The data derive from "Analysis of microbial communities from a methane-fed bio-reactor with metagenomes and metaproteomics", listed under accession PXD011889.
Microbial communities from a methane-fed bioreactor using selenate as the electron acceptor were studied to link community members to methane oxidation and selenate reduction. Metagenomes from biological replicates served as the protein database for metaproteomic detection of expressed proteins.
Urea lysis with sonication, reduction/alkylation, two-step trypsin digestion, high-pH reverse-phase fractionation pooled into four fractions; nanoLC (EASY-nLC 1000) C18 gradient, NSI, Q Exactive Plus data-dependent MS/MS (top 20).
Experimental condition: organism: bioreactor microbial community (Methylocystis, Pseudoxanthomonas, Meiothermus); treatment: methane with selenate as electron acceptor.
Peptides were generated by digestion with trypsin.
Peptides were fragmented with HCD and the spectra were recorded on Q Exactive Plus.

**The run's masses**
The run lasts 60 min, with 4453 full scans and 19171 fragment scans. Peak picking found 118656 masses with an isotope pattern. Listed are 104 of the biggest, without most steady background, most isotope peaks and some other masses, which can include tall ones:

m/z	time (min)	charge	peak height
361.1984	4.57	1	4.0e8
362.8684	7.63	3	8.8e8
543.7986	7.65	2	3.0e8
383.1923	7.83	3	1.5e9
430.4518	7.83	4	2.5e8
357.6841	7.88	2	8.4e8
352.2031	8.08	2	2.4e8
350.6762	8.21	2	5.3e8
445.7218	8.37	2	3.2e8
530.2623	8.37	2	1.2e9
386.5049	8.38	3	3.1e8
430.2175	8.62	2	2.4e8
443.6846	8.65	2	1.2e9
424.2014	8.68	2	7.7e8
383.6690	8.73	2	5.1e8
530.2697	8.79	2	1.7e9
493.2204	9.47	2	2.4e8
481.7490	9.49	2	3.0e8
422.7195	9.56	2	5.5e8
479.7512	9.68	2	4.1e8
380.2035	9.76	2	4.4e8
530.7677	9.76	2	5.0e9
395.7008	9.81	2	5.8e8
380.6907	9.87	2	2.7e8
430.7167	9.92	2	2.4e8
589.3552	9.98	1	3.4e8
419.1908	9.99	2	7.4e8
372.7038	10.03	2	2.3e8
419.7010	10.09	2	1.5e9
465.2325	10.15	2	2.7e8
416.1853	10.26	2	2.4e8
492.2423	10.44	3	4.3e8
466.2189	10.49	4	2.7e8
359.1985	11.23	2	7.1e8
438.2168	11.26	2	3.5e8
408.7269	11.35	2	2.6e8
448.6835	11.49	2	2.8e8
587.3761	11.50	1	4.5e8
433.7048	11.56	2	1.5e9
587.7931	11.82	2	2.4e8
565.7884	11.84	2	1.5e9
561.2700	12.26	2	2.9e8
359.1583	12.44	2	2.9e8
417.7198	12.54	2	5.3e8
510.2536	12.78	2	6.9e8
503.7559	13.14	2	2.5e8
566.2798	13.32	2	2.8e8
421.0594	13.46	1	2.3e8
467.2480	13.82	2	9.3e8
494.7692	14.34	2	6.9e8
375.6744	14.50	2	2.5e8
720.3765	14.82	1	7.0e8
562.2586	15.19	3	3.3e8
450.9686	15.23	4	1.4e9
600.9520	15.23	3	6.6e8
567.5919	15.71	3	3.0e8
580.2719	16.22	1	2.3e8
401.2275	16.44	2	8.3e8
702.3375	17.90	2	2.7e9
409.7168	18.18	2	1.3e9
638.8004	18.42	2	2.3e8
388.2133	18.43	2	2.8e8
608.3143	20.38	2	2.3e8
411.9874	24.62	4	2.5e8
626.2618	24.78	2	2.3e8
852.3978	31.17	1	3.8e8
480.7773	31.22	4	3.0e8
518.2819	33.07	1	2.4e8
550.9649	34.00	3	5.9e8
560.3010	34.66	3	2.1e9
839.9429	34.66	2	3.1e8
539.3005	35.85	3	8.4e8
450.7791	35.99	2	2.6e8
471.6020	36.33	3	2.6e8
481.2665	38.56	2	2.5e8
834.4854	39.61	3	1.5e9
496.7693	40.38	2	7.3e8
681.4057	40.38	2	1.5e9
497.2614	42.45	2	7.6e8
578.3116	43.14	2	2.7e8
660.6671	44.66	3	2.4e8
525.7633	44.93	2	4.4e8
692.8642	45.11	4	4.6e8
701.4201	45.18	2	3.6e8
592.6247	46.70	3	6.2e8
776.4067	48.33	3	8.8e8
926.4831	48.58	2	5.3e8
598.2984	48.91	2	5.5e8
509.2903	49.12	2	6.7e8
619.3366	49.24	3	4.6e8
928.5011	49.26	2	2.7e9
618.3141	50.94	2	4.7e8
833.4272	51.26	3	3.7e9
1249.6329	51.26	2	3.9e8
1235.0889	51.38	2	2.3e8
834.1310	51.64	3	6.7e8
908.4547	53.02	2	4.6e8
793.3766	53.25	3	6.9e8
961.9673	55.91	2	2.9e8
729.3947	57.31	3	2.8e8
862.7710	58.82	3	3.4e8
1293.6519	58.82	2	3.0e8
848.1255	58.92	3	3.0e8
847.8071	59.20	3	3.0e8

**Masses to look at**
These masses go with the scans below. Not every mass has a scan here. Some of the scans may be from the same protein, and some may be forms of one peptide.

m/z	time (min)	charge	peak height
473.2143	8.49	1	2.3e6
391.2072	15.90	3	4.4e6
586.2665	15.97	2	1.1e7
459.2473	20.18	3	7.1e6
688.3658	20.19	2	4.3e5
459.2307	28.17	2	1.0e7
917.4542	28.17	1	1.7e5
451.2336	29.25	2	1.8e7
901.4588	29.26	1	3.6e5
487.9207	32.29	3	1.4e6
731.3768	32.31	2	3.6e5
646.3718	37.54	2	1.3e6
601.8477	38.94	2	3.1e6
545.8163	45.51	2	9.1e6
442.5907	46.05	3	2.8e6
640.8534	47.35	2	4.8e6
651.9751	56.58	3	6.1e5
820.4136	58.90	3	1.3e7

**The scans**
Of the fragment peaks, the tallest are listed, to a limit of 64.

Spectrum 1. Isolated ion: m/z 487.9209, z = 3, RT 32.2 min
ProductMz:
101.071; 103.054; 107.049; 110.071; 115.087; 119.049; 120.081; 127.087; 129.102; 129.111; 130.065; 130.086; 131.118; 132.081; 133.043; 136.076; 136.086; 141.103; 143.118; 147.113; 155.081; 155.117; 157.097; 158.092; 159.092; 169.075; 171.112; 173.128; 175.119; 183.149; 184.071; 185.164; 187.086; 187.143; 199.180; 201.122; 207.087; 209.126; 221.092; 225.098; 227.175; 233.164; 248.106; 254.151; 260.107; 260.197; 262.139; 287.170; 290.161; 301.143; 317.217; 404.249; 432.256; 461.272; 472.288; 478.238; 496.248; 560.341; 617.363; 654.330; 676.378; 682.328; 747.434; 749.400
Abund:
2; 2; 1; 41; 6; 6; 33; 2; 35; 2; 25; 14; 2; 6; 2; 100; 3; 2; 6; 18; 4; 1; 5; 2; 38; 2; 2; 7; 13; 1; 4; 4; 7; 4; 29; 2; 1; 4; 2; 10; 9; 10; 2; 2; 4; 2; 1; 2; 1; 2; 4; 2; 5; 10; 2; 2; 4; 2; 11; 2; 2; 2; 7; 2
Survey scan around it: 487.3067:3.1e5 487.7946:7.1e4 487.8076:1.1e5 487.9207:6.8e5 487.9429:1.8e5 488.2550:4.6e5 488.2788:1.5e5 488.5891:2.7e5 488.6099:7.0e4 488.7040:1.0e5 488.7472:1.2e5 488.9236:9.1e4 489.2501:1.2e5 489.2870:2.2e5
Putative IDs:
1. HSITGWYGVGSGLK 0.99
Source protein: Phosphoenolpyruvate carboxylase (ppc, A0A9W6LTG9, Methylocystis echinoides)
Matched peaks: 110.071 [imm. H]; 129.102 [y1-H2O]; 130.086 [y1-NH3]; 136.076 [imm. Y]; 143.118 [int GL-CO]; 147.113 [y1]; 157.097 [int GV]; 159.092 [imm. W]; 171.112 [int GL]; 173.128 [int SI-CO]; 201.122 [int SI]; 207.087 [b2-H2O]; 221.092 [int YG]; 225.098 [b2]; 260.197 [y2]; 317.217 [y3]; 404.249 [y4]; 461.272 [y5]; 478.238 [b5-H2O]; 496.248 [b5]; 560.341 [y6]; 617.363 [y7]; 654.330 [y13-NH3(2+)]; 682.328 [b6]

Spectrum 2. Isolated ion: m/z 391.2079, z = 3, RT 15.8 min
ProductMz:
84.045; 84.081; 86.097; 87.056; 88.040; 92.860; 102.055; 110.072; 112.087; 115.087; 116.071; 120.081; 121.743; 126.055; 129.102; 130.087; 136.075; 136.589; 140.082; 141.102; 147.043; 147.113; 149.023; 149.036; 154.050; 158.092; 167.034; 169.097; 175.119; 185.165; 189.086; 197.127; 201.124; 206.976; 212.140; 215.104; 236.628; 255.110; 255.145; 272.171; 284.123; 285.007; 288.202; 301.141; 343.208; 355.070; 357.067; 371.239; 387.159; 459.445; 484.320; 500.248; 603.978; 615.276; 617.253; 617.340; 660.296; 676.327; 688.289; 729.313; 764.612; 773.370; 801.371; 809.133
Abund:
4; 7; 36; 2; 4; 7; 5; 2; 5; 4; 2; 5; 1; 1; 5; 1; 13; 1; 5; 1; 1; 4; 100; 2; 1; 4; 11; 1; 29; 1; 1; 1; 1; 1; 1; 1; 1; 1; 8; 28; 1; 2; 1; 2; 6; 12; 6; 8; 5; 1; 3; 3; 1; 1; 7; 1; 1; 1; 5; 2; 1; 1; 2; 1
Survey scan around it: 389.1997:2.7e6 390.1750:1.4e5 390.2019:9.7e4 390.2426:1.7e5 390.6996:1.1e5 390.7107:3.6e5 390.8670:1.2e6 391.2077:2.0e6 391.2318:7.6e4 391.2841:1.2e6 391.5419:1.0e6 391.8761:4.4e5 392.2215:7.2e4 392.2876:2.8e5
Putative IDs:
1. SEREDALVPR 0.70
Source protein: Phosphoenolpyruvate carboxylase (ppc, A0A9W6LTG9, Methylocystis echinoides), if the peptide is right
Matched peaks: 84.045 [imm. E-H2O]; 86.097 [imm. L/I]; 88.040 [imm. D]; 102.055 [imm. E]; 112.087 [imm. R-NH3]; 136.589 [y2(2+)]; 158.092 [y1-NH3]; 175.119 [y1]; 189.086 [a2]; 255.145 [y2-NH3]; 272.171 [y2]; 371.239 [y3]; 484.320 [y4]; 617.253 [b5]; 660.296 [a6]; 688.289 [b6]; 801.371 [b7]

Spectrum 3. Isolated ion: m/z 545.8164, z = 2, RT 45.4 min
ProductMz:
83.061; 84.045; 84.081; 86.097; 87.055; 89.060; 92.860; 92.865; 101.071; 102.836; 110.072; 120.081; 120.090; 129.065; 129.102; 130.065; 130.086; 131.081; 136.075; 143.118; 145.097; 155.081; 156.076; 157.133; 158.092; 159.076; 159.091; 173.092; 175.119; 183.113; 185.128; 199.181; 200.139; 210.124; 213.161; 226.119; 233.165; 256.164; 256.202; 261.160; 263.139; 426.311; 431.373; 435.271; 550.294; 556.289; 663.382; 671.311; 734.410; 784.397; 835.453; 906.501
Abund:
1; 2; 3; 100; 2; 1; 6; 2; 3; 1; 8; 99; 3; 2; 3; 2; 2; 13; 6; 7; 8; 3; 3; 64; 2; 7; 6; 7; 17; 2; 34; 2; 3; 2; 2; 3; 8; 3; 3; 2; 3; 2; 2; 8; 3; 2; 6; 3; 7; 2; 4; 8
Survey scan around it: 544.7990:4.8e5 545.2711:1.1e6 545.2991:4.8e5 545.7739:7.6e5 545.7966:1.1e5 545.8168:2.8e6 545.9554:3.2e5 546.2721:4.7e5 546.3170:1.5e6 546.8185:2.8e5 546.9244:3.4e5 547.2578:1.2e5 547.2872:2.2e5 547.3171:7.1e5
Putative IDs:
1. ALATALDFIR 0.90
Source protein: Enoyl-CoA hydratase (fadB_1, A0A9W6GX55, Methylocystis echinoides)
Matched peaks: 86.097 [imm. L/I]; 120.081 [imm. F]; 145.097 [int AT-CO]; 155.081 [int AT-H2O]; 157.133 [a2]; 158.092 [y1-NH3]; 173.092 [int AT]; 175.119 [y1]; 185.128 [b2]; 233.165 [int FI-CO]; 256.164 [b3]; 261.160 [int FI]; 435.271 [y3]; 550.294 [y4]; 663.382 [y5]; 734.410 [y6]; 835.453 [y7]; 906.501 [y8]

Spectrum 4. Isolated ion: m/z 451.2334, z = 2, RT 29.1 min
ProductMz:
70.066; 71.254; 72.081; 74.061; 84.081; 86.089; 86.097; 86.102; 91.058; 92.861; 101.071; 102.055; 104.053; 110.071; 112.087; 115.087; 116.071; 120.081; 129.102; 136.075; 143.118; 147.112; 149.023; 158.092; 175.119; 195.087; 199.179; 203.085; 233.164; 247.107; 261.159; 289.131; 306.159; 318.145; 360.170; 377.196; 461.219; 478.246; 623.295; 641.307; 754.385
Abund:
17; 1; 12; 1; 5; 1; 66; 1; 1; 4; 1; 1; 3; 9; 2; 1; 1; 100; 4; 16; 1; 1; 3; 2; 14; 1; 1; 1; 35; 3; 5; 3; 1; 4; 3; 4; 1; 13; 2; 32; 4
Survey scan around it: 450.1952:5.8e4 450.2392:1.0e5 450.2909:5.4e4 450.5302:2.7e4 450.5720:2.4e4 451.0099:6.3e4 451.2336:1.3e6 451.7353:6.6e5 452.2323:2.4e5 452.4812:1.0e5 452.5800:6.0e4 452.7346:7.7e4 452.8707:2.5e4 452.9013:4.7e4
Putative IDs:
1. FLYTAMR 0.99
Source protein: Inorganic pyrophosphatase (ppa, A0A9W6LQU8, Methylocystis echinoides)
Matched peaks: 74.061 [imm. T]; 86.097 [imm. L/I]; 104.053 [imm. M]; 112.087 [imm. R-NH3]; 120.081 [imm. F]; 136.075 [imm. Y]; 158.092 [y1-NH3]; 175.119 [y1]; 203.085 [int AM]; 233.164 [a2]; 261.159 [b2]; 289.131 [y2-NH3]; 306.159 [y2]; 360.170 [y3-NH3]; 377.196 [y3]; 461.219 [y4-NH3]; 478.246 [y4]; 623.295 [y5-H2O]; 641.307 [y5]; 754.385 [y6]

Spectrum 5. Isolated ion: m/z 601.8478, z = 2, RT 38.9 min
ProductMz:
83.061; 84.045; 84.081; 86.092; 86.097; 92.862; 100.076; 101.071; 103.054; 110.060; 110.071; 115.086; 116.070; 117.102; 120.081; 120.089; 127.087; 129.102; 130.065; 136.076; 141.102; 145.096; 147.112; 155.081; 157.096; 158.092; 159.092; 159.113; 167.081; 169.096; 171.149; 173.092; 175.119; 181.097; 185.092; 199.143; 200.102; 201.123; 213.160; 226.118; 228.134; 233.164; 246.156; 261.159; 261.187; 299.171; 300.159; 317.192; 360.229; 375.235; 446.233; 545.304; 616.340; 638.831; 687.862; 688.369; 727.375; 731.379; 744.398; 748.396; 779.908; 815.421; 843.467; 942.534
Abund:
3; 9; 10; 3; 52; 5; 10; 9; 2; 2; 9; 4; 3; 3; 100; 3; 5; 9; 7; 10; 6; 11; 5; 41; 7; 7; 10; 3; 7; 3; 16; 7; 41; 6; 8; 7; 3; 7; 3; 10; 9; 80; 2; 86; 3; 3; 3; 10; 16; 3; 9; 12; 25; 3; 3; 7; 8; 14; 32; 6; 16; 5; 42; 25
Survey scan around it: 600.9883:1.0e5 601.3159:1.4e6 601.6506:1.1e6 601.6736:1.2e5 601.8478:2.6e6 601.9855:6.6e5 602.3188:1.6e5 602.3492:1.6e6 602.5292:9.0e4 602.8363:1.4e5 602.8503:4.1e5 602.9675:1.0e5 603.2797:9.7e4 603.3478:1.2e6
Putative IDs:
1. FLVVQAVEAAR 0.99
Source protein: Enoyl-CoA hydratase (fadB_1, A0A9W6GX55, Methylocystis echinoides)
Matched peaks: 84.045 [imm. E-H2O]; 86.097 [imm. L/I]; 101.071 [imm. Q]; 120.081 [imm. F]; 158.092 [y1-NH3]; 171.149 [int VV-CO]; 175.119 [y1]; 199.143 [int VV]; 200.102 [int QA]; 213.160 [int LV]; 228.134 [int VQ]; 233.164 [a2]; 246.156 [y2]; 261.159 [b2]; 299.171 [int VQA]; 300.159 [y6-NH3(2+)]; 317.192 [y3]; 360.229 [b3]; 446.233 [y4]; 545.304 [y5]; 616.340 [y6]; 727.375 [y7-NH3]; 744.398 [y7]; 843.467 [y8]; 942.534 [y9]

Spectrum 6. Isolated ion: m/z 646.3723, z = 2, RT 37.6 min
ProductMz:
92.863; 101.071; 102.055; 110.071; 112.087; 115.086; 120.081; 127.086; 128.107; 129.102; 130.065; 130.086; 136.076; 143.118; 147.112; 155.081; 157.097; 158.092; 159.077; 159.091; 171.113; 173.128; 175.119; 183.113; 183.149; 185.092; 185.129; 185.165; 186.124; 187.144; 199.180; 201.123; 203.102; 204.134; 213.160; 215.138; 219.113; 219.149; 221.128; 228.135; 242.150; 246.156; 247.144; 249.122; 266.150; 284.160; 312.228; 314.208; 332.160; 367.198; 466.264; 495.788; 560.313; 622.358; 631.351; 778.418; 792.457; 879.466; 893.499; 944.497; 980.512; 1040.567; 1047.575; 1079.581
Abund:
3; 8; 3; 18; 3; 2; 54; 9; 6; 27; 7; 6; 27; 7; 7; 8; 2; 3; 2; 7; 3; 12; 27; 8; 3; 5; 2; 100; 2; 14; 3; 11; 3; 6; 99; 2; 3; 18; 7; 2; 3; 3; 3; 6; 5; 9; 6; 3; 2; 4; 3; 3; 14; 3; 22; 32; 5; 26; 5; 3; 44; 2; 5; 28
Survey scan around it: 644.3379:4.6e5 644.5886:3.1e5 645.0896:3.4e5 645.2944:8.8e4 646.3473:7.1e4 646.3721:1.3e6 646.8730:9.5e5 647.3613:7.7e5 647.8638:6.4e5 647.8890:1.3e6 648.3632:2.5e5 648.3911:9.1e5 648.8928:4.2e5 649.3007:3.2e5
Putative IDs:
1. VLVTTFASNIAR 0.99
Source protein: Ribonuclease J (F7D13_06335, A0ABX6EFY8, Methylocystis rosea)
Matched peaks: 112.087 [imm. R-NH3]; 120.081 [imm. F]; 158.092 [y1-NH3]; 159.077 [int AS]; 173.128 [int VT-CO]; 175.119 [y1]; 183.113 [int VT-H2O]; 185.092 [int TT-H2O]; 185.129 [int IA]; 185.165 [a2]; 201.123 [int VT]; 203.102 [int TT]; 213.160 [b2]; 219.113 [int FA]; 221.128 [int TF-CO]; 228.135 [int NI]; 246.156 [y2]; 249.122 [int TF]; 312.228 [b3]; 314.208 [int LVT]; 560.313 [y5]; 631.351 [y6]; 778.418 [y7]; 879.466 [y8]; 980.512 [y9]; 1079.581 [y10]

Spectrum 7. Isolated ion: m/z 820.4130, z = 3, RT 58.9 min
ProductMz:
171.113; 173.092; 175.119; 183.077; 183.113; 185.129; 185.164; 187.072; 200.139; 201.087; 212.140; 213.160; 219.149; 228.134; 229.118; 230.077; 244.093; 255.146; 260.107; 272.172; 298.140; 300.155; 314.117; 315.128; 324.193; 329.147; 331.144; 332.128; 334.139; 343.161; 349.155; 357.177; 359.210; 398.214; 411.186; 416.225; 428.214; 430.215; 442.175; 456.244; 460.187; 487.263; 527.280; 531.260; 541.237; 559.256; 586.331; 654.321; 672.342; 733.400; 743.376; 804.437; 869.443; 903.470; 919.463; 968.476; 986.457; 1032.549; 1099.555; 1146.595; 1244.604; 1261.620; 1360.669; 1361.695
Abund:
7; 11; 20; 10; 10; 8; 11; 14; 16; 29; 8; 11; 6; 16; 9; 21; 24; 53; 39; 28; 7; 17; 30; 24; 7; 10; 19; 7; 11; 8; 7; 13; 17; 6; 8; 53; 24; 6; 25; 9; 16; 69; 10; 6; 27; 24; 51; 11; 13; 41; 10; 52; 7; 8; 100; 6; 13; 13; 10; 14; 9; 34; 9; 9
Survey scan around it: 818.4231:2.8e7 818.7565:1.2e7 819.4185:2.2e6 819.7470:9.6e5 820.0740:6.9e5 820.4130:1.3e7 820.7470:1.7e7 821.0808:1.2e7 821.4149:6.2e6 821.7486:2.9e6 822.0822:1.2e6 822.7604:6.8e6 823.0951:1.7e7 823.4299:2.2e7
Putative IDs:
1. EAMQVLADQLVDNIDAFVAGSPR 0.99
Source protein: D-2-hydroxyacid dehydrogenase (F7D13_11770, A0ABX6EJZ0, Methylocystis rosea)
Matched peaks: 171.113 [int VA]; 173.092 [a2]; 175.119 [y1]; 183.077 [b2-H2O]; 185.129 [int LA]; 185.164 [int VL-CO]; 187.072 [int AD]; 200.139 [int QV-CO]; 201.087 [b2]; 213.160 [int VL]; 228.134 [int QV]; 229.118 [int ID]; 230.077 [int DN]; 244.093 [int DQ]; 255.146 [y2-NH3]; 260.107 [int MQ]; 272.172 [y2]; 300.155 [int LAD]; 314.117 [b3-H2O]; 315.128 [int ADQ]; 329.147 [int VDN]; 331.144 [int AMQ]; 332.128 [b3]; 334.139 [int DAF]; 343.161 [int DNI]; 357.177 [int DQL]; 398.214 [y4-H2O]; 416.225 [y4]; 428.214 [int LADQ]; 430.215 [int AMQV]; 442.175 [b4-H2O]; 456.244 [int DQLV]; 460.187 [b4]; 487.263 [y5]; 531.260 [a5]; 559.256 [b5]; 586.331 [y6]; 672.342 [b6]; 733.400 [y7]; 743.376 [b7]; 804.437 [y8]; 919.463 [y9]; 986.457 [b9]; 1032.549 [y10]; 1099.555 [b10]; 1146.595 [y11]; 1244.604 [y12-NH3]; 1261.620 [y12]

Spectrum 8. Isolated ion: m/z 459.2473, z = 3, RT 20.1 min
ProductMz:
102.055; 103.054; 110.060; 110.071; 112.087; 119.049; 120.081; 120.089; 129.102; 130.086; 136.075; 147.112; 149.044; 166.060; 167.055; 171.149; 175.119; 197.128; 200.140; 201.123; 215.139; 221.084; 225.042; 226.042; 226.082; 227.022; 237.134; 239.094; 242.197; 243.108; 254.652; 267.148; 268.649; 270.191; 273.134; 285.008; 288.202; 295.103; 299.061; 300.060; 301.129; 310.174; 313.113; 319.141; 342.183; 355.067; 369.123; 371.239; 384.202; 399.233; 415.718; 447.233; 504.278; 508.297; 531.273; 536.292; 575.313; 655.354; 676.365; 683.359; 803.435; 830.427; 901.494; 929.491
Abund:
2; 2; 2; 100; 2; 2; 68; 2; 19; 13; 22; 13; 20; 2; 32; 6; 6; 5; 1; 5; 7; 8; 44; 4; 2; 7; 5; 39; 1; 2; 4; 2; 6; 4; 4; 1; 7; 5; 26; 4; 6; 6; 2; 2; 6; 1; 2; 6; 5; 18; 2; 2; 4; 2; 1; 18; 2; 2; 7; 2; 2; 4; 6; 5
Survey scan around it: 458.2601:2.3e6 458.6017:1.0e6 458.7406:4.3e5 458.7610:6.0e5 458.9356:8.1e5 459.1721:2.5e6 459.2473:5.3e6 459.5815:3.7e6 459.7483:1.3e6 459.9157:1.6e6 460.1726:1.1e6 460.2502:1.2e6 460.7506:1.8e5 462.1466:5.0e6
Putative IDs:
1. RIEHFFVHYK 0.99
Source protein: Inorganic pyrophosphatase (ppa, A0A9W6LQU8, Methylocystis echinoides)
Matched peaks: 102.055 [imm. E]; 110.071 [imm. H]; 112.087 [imm. R-NH3]; 120.081 [imm. F]; 129.102 [y1-H2O]; 130.086 [y1-NH3]; 136.075 [imm. Y]; 147.112 [y1]; 237.134 [int VH]; 242.197 [a2]; 268.649 [b4(2+)]; 270.191 [b2]; 273.134 [int HY-CO]; 301.129 [int HY]; 310.174 [y2]; 342.183 [b5(2+)]; 371.239 [a3]; 384.202 [int FVH]; 399.233 [b3]; 415.718 [b6(2+)]; 447.233 [y3]; 508.297 [a4]; 536.292 [b4]; 683.359 [b5]; 830.427 [b6]; 901.494 [a7]; 929.491 [b7]

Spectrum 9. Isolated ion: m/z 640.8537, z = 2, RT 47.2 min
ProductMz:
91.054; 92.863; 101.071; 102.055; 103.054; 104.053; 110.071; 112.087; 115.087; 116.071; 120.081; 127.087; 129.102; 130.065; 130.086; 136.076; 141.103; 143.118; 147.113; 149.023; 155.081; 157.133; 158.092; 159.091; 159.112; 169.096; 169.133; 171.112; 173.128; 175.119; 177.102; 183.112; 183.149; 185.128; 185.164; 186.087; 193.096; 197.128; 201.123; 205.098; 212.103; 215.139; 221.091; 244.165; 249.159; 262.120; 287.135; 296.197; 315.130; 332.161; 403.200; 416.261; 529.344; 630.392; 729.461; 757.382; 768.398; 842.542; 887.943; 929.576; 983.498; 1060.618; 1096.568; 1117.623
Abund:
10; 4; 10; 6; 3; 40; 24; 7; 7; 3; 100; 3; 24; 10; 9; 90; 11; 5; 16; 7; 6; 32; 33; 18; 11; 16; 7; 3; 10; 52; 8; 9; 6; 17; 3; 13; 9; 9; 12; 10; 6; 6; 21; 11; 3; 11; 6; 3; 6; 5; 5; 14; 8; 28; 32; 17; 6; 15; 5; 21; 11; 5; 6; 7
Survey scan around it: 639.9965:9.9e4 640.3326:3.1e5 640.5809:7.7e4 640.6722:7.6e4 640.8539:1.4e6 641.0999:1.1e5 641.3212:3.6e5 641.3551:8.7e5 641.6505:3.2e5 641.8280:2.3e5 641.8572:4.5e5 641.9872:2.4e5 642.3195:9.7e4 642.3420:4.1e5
Putative IDs:
1. YGMSLVTLGLAR 0.99
Source protein: NAD(P)-dependent oxidoreductase (F7D13_05005, A0ABX6EF87, Methylocystis rosea)
Matched peaks: 104.053 [imm. M]; 112.087 [imm. R-NH3]; 136.076 [imm. Y]; 143.118 [int LG-CO]; 157.133 [int LA-CO]; 158.092 [y1-NH3]; 171.112 [int LG]; 173.128 [int SL-CO]; 175.119 [y1]; 183.112 [int SL-H2O]; 185.128 [int LA]; 193.096 [a2]; 197.128 [int TL-H2O]; 201.123 [int SL]; 215.139 [int TL]; 221.091 [b2]; 332.161 [int MSL]; 416.261 [y4]; 529.344 [y5]; 630.392 [y6]; 729.461 [y7]; 842.542 [y8]; 929.576 [y9]; 1060.618 [y10]

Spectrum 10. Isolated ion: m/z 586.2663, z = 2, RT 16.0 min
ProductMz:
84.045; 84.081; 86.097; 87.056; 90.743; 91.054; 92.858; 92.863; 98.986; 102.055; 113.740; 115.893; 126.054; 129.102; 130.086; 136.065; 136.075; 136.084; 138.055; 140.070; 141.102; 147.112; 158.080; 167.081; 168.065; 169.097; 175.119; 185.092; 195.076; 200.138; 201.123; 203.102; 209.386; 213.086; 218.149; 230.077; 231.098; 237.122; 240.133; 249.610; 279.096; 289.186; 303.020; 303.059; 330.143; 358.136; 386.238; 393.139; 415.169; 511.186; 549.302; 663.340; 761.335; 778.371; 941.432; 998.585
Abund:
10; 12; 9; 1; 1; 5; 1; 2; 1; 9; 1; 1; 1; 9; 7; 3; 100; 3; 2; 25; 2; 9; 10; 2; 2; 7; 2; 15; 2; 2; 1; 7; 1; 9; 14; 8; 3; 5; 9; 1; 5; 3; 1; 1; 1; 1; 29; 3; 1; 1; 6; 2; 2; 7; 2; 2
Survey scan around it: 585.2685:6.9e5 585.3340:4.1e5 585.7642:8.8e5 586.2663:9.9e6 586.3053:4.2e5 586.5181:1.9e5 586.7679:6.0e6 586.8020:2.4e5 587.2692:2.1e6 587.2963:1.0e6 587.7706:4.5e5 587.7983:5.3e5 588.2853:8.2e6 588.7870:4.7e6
Putative IDs:
1. ETYDNYPAAK 0.99
Source protein: Enoyl-CoA hydratase (fadB_1, A0A9W6GX55, Methylocystis echinoides)
Matched peaks: 84.045 [imm. E-H2O]; 84.081 [imm. K-NH3]; 87.056 [imm. N]; 102.055 [a1]; 129.102 [y1-H2O]; 130.086 [y1-NH3]; 136.075 [imm. Y]; 141.102 [int PA-CO]; 147.112 [y1]; 169.097 [int PA]; 200.138 [y2-H2O]; 201.123 [y2-NH3]; 203.102 [a2]; 213.086 [b2-H2O]; 218.149 [y2]; 230.077 [int DN]; 231.098 [b2]; 240.133 [int PAA]; 279.096 [int YD]; 289.186 [y3]; 386.238 [y4]; 393.139 [int YDN]; 549.302 [y5]; 663.340 [y6]; 778.371 [y7]; 941.432 [y8]

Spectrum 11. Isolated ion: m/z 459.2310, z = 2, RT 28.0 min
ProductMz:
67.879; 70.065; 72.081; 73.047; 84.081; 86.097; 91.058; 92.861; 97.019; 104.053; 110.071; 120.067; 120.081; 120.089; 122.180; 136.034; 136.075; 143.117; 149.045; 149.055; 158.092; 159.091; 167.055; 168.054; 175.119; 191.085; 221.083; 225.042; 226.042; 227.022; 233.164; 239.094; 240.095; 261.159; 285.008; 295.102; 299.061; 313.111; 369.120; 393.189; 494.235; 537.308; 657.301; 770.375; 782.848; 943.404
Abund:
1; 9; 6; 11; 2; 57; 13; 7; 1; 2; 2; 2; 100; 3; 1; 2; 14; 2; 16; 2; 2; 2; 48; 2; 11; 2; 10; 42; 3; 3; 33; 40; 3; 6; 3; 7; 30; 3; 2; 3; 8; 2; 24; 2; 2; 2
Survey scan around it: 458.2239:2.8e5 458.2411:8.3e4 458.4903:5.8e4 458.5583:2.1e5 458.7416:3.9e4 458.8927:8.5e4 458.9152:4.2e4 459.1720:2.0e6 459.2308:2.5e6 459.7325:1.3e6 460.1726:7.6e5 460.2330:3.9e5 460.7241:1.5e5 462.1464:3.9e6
Compared with scan 4, the neutral mass is about 16.00 Da heavier. Recurring here: scan 4's b2 and y1. Shifted by that mass: that scan's y3 to 393.189, y4 to 494.235, y5 to 657.301, y6 to 770.375.
Putative IDs:
1. FLYTAM[Oxidation]R 0.98
Source protein: Inorganic pyrophosphatase (ppa, A0A9W6LQU8, Methylocystis echinoides)
Matched peaks: 86.097 [imm. L/I]; 104.053 [imm. M]; 120.081 [imm. F]; 136.075 [imm. Y]; 158.092 [y1-NH3]; 175.119 [y1]; 233.164 [a2]; 261.159 [b2]; 393.189 [y3]; 494.235 [y4]; 657.301 [y5]; 770.375 [y6]

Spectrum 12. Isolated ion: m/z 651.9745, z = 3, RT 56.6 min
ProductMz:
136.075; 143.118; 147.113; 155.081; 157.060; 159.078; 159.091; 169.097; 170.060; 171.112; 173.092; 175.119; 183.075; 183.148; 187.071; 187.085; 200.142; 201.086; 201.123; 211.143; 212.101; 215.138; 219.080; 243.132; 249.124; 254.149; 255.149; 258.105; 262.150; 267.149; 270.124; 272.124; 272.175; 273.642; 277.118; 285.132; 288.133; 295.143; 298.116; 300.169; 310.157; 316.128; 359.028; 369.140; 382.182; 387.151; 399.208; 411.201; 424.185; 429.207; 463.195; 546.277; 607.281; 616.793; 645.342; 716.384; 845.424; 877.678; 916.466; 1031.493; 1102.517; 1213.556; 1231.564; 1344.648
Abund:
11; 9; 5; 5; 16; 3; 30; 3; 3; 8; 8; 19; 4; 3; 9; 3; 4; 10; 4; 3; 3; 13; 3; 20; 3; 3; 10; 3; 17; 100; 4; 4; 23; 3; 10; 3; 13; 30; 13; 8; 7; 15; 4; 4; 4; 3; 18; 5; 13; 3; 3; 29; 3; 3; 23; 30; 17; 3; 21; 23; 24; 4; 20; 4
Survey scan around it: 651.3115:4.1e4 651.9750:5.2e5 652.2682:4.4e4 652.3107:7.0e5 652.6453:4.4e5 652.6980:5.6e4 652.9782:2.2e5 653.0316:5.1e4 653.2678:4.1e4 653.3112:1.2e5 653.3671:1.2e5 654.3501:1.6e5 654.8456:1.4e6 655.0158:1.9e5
Putative IDs:
1. FFEWLEADAEAVFHSR 0.99
Source protein: Multifunctional fusion protein (aroK, A0A9W6LQN3, Methylocystis echinoides)
Matched peaks: 143.118 [int AV-CO]; 159.078 [int AD-CO]; 159.091 [imm. W]; 171.112 [int AV]; 173.092 [int EA-CO]; 175.119 [y1]; 183.075 [int EA-H2O]; 187.071 [int AD]; 201.086 [int EA]; 215.138 [int LE-CO]; 243.132 [int LE]; 249.124 [int FE-CO]; 258.105 [int ADA]; 262.150 [y2]; 267.149 [a2]; 272.124 [int AEA]; 272.175 [int WL-CO]; 273.642 [y4(2+)]; 277.118 [int FE]; 285.132 [int FH]; 288.133 [int EW-CO]; 295.143 [b2]; 298.116 [int EW-H2O]; 300.169 [int WL]; 316.128 [int EW]; 382.182 [y3-NH3]; 387.151 [int EADA]; 399.208 [y3]; 424.185 [b3]; 463.195 [int FEW]; 546.277 [y4]; 607.281 [y11-H2O(2+)]; 645.342 [y5]; 716.384 [y6]; 845.424 [y7]; 916.466 [y8]; 1031.493 [y9]; 1102.517 [y10]; 1213.556 [y11-H2O]; 1231.564 [y11]; 1344.648 [y12]

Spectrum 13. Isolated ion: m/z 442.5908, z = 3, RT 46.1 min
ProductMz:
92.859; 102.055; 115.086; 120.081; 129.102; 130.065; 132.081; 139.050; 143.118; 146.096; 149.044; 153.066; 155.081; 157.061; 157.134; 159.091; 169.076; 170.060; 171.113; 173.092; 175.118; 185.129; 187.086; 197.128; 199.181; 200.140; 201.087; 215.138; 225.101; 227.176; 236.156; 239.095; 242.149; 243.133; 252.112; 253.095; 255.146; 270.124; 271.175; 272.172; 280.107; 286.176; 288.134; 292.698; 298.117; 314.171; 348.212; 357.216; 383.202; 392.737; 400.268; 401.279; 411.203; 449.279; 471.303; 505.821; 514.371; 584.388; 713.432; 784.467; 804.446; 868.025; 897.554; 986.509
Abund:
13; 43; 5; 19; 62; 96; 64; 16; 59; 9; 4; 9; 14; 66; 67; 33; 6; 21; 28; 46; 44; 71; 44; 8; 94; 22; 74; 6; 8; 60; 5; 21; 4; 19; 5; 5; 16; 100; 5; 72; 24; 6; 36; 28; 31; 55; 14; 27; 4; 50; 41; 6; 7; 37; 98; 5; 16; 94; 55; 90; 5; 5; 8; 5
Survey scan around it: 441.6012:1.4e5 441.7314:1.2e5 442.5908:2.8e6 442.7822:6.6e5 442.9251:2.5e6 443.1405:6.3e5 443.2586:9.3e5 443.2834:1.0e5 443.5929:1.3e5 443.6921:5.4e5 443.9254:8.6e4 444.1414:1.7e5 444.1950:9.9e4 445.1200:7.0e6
Putative IDs:
1. EWLLAELAKPR 0.50
2. EWLIAELAKPR 0.50
Source protein: Phosphoenolpyruvate carboxylase (ppc, A0A3G8M6Q0, Methylocystis rosea)
Matched peaks (top candidate): 102.055 [a1]; 159.091 [imm. W]; 175.118 [y1]; 236.156 [y4(2+)]; 255.146 [y2-NH3]; 272.172 [y2]; 288.134 [a2]; 292.698 [y5(2+)]; 298.117 [b2-H2O]; 314.171 [int LAE]; 348.212 [y6-H2O(2+)]; 357.216 [y6(2+)]; 392.737 [y7(2+)]; 400.268 [y3]; 411.203 [b3-H2O]; 449.279 [y8(2+)]; 471.303 [y4]; 505.821 [y9(2+)]; 584.388 [y5]; 713.432 [y6]; 784.467 [y7]; 897.554 [y8]

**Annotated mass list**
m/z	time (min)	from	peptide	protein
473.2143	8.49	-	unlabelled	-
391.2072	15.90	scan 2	SEREDALVPR (uncertain)	ppc, if the peptide is right
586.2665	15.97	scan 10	ETYDNYPAAK	Enoyl-CoA hydratase (A0A9W6GX55)
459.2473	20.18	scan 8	RIEHFFVHYK	ppa
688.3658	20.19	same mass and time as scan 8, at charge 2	RIEHFFVHYK	ppa
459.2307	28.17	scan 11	FLYTAM[Oxidation]R	ppa
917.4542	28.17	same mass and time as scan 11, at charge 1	FLYTAM[Oxidation]R	ppa
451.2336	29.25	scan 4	FLYTAMR	ppa
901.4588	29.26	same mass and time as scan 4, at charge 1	FLYTAMR	ppa
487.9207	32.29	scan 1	HSITGWYGVGSGLK	ppc
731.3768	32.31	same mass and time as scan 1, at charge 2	HSITGWYGVGSGLK	ppc
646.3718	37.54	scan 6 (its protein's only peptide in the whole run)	VLVTTFASNIAR	Ribonuclease J (A0ABX6EFY8) (rests on one peptide)
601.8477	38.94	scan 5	FLVVQAVEAAR	Enoyl-CoA hydratase (A0A9W6GX55)
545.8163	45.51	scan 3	ALATALDFIR	Enoyl-CoA hydratase (A0A9W6GX55)
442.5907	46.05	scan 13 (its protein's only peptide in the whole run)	EWLLAELAKPR (I or L uncertain)	ppc (rests on one peptide)
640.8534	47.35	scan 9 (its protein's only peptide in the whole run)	YGMSLVTLGLAR	NAD(P)-dependent oxidoreductase (A0ABX6EF87) (rests on one peptide)
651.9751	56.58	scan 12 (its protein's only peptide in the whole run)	FFEWLEADAEAVFHSR	aroK (rests on one peptide)
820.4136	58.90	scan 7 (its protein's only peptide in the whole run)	EAMQVLADQLVDNIDAFVAGSPR	D-2-hydroxyacid dehydrogenase (A0ABX6EJZ0) (rests on one peptide)

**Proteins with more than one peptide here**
- Scans 3, 5 and 10: 3 peptides of Enoyl-CoA hydratase (fadB_1, A0A9W6GX55, Methylocystis echinoides). These scans cover residues 255-264, 487-496 and 641-651 of its 735 residues.
- Scans 4, 8 and 11: 2 peptides of Inorganic pyrophosphatase (ppa, A0A9W6LQU8, Methylocystis echinoides). These scans cover residues 45-51 and 134-143 of its 178 residues.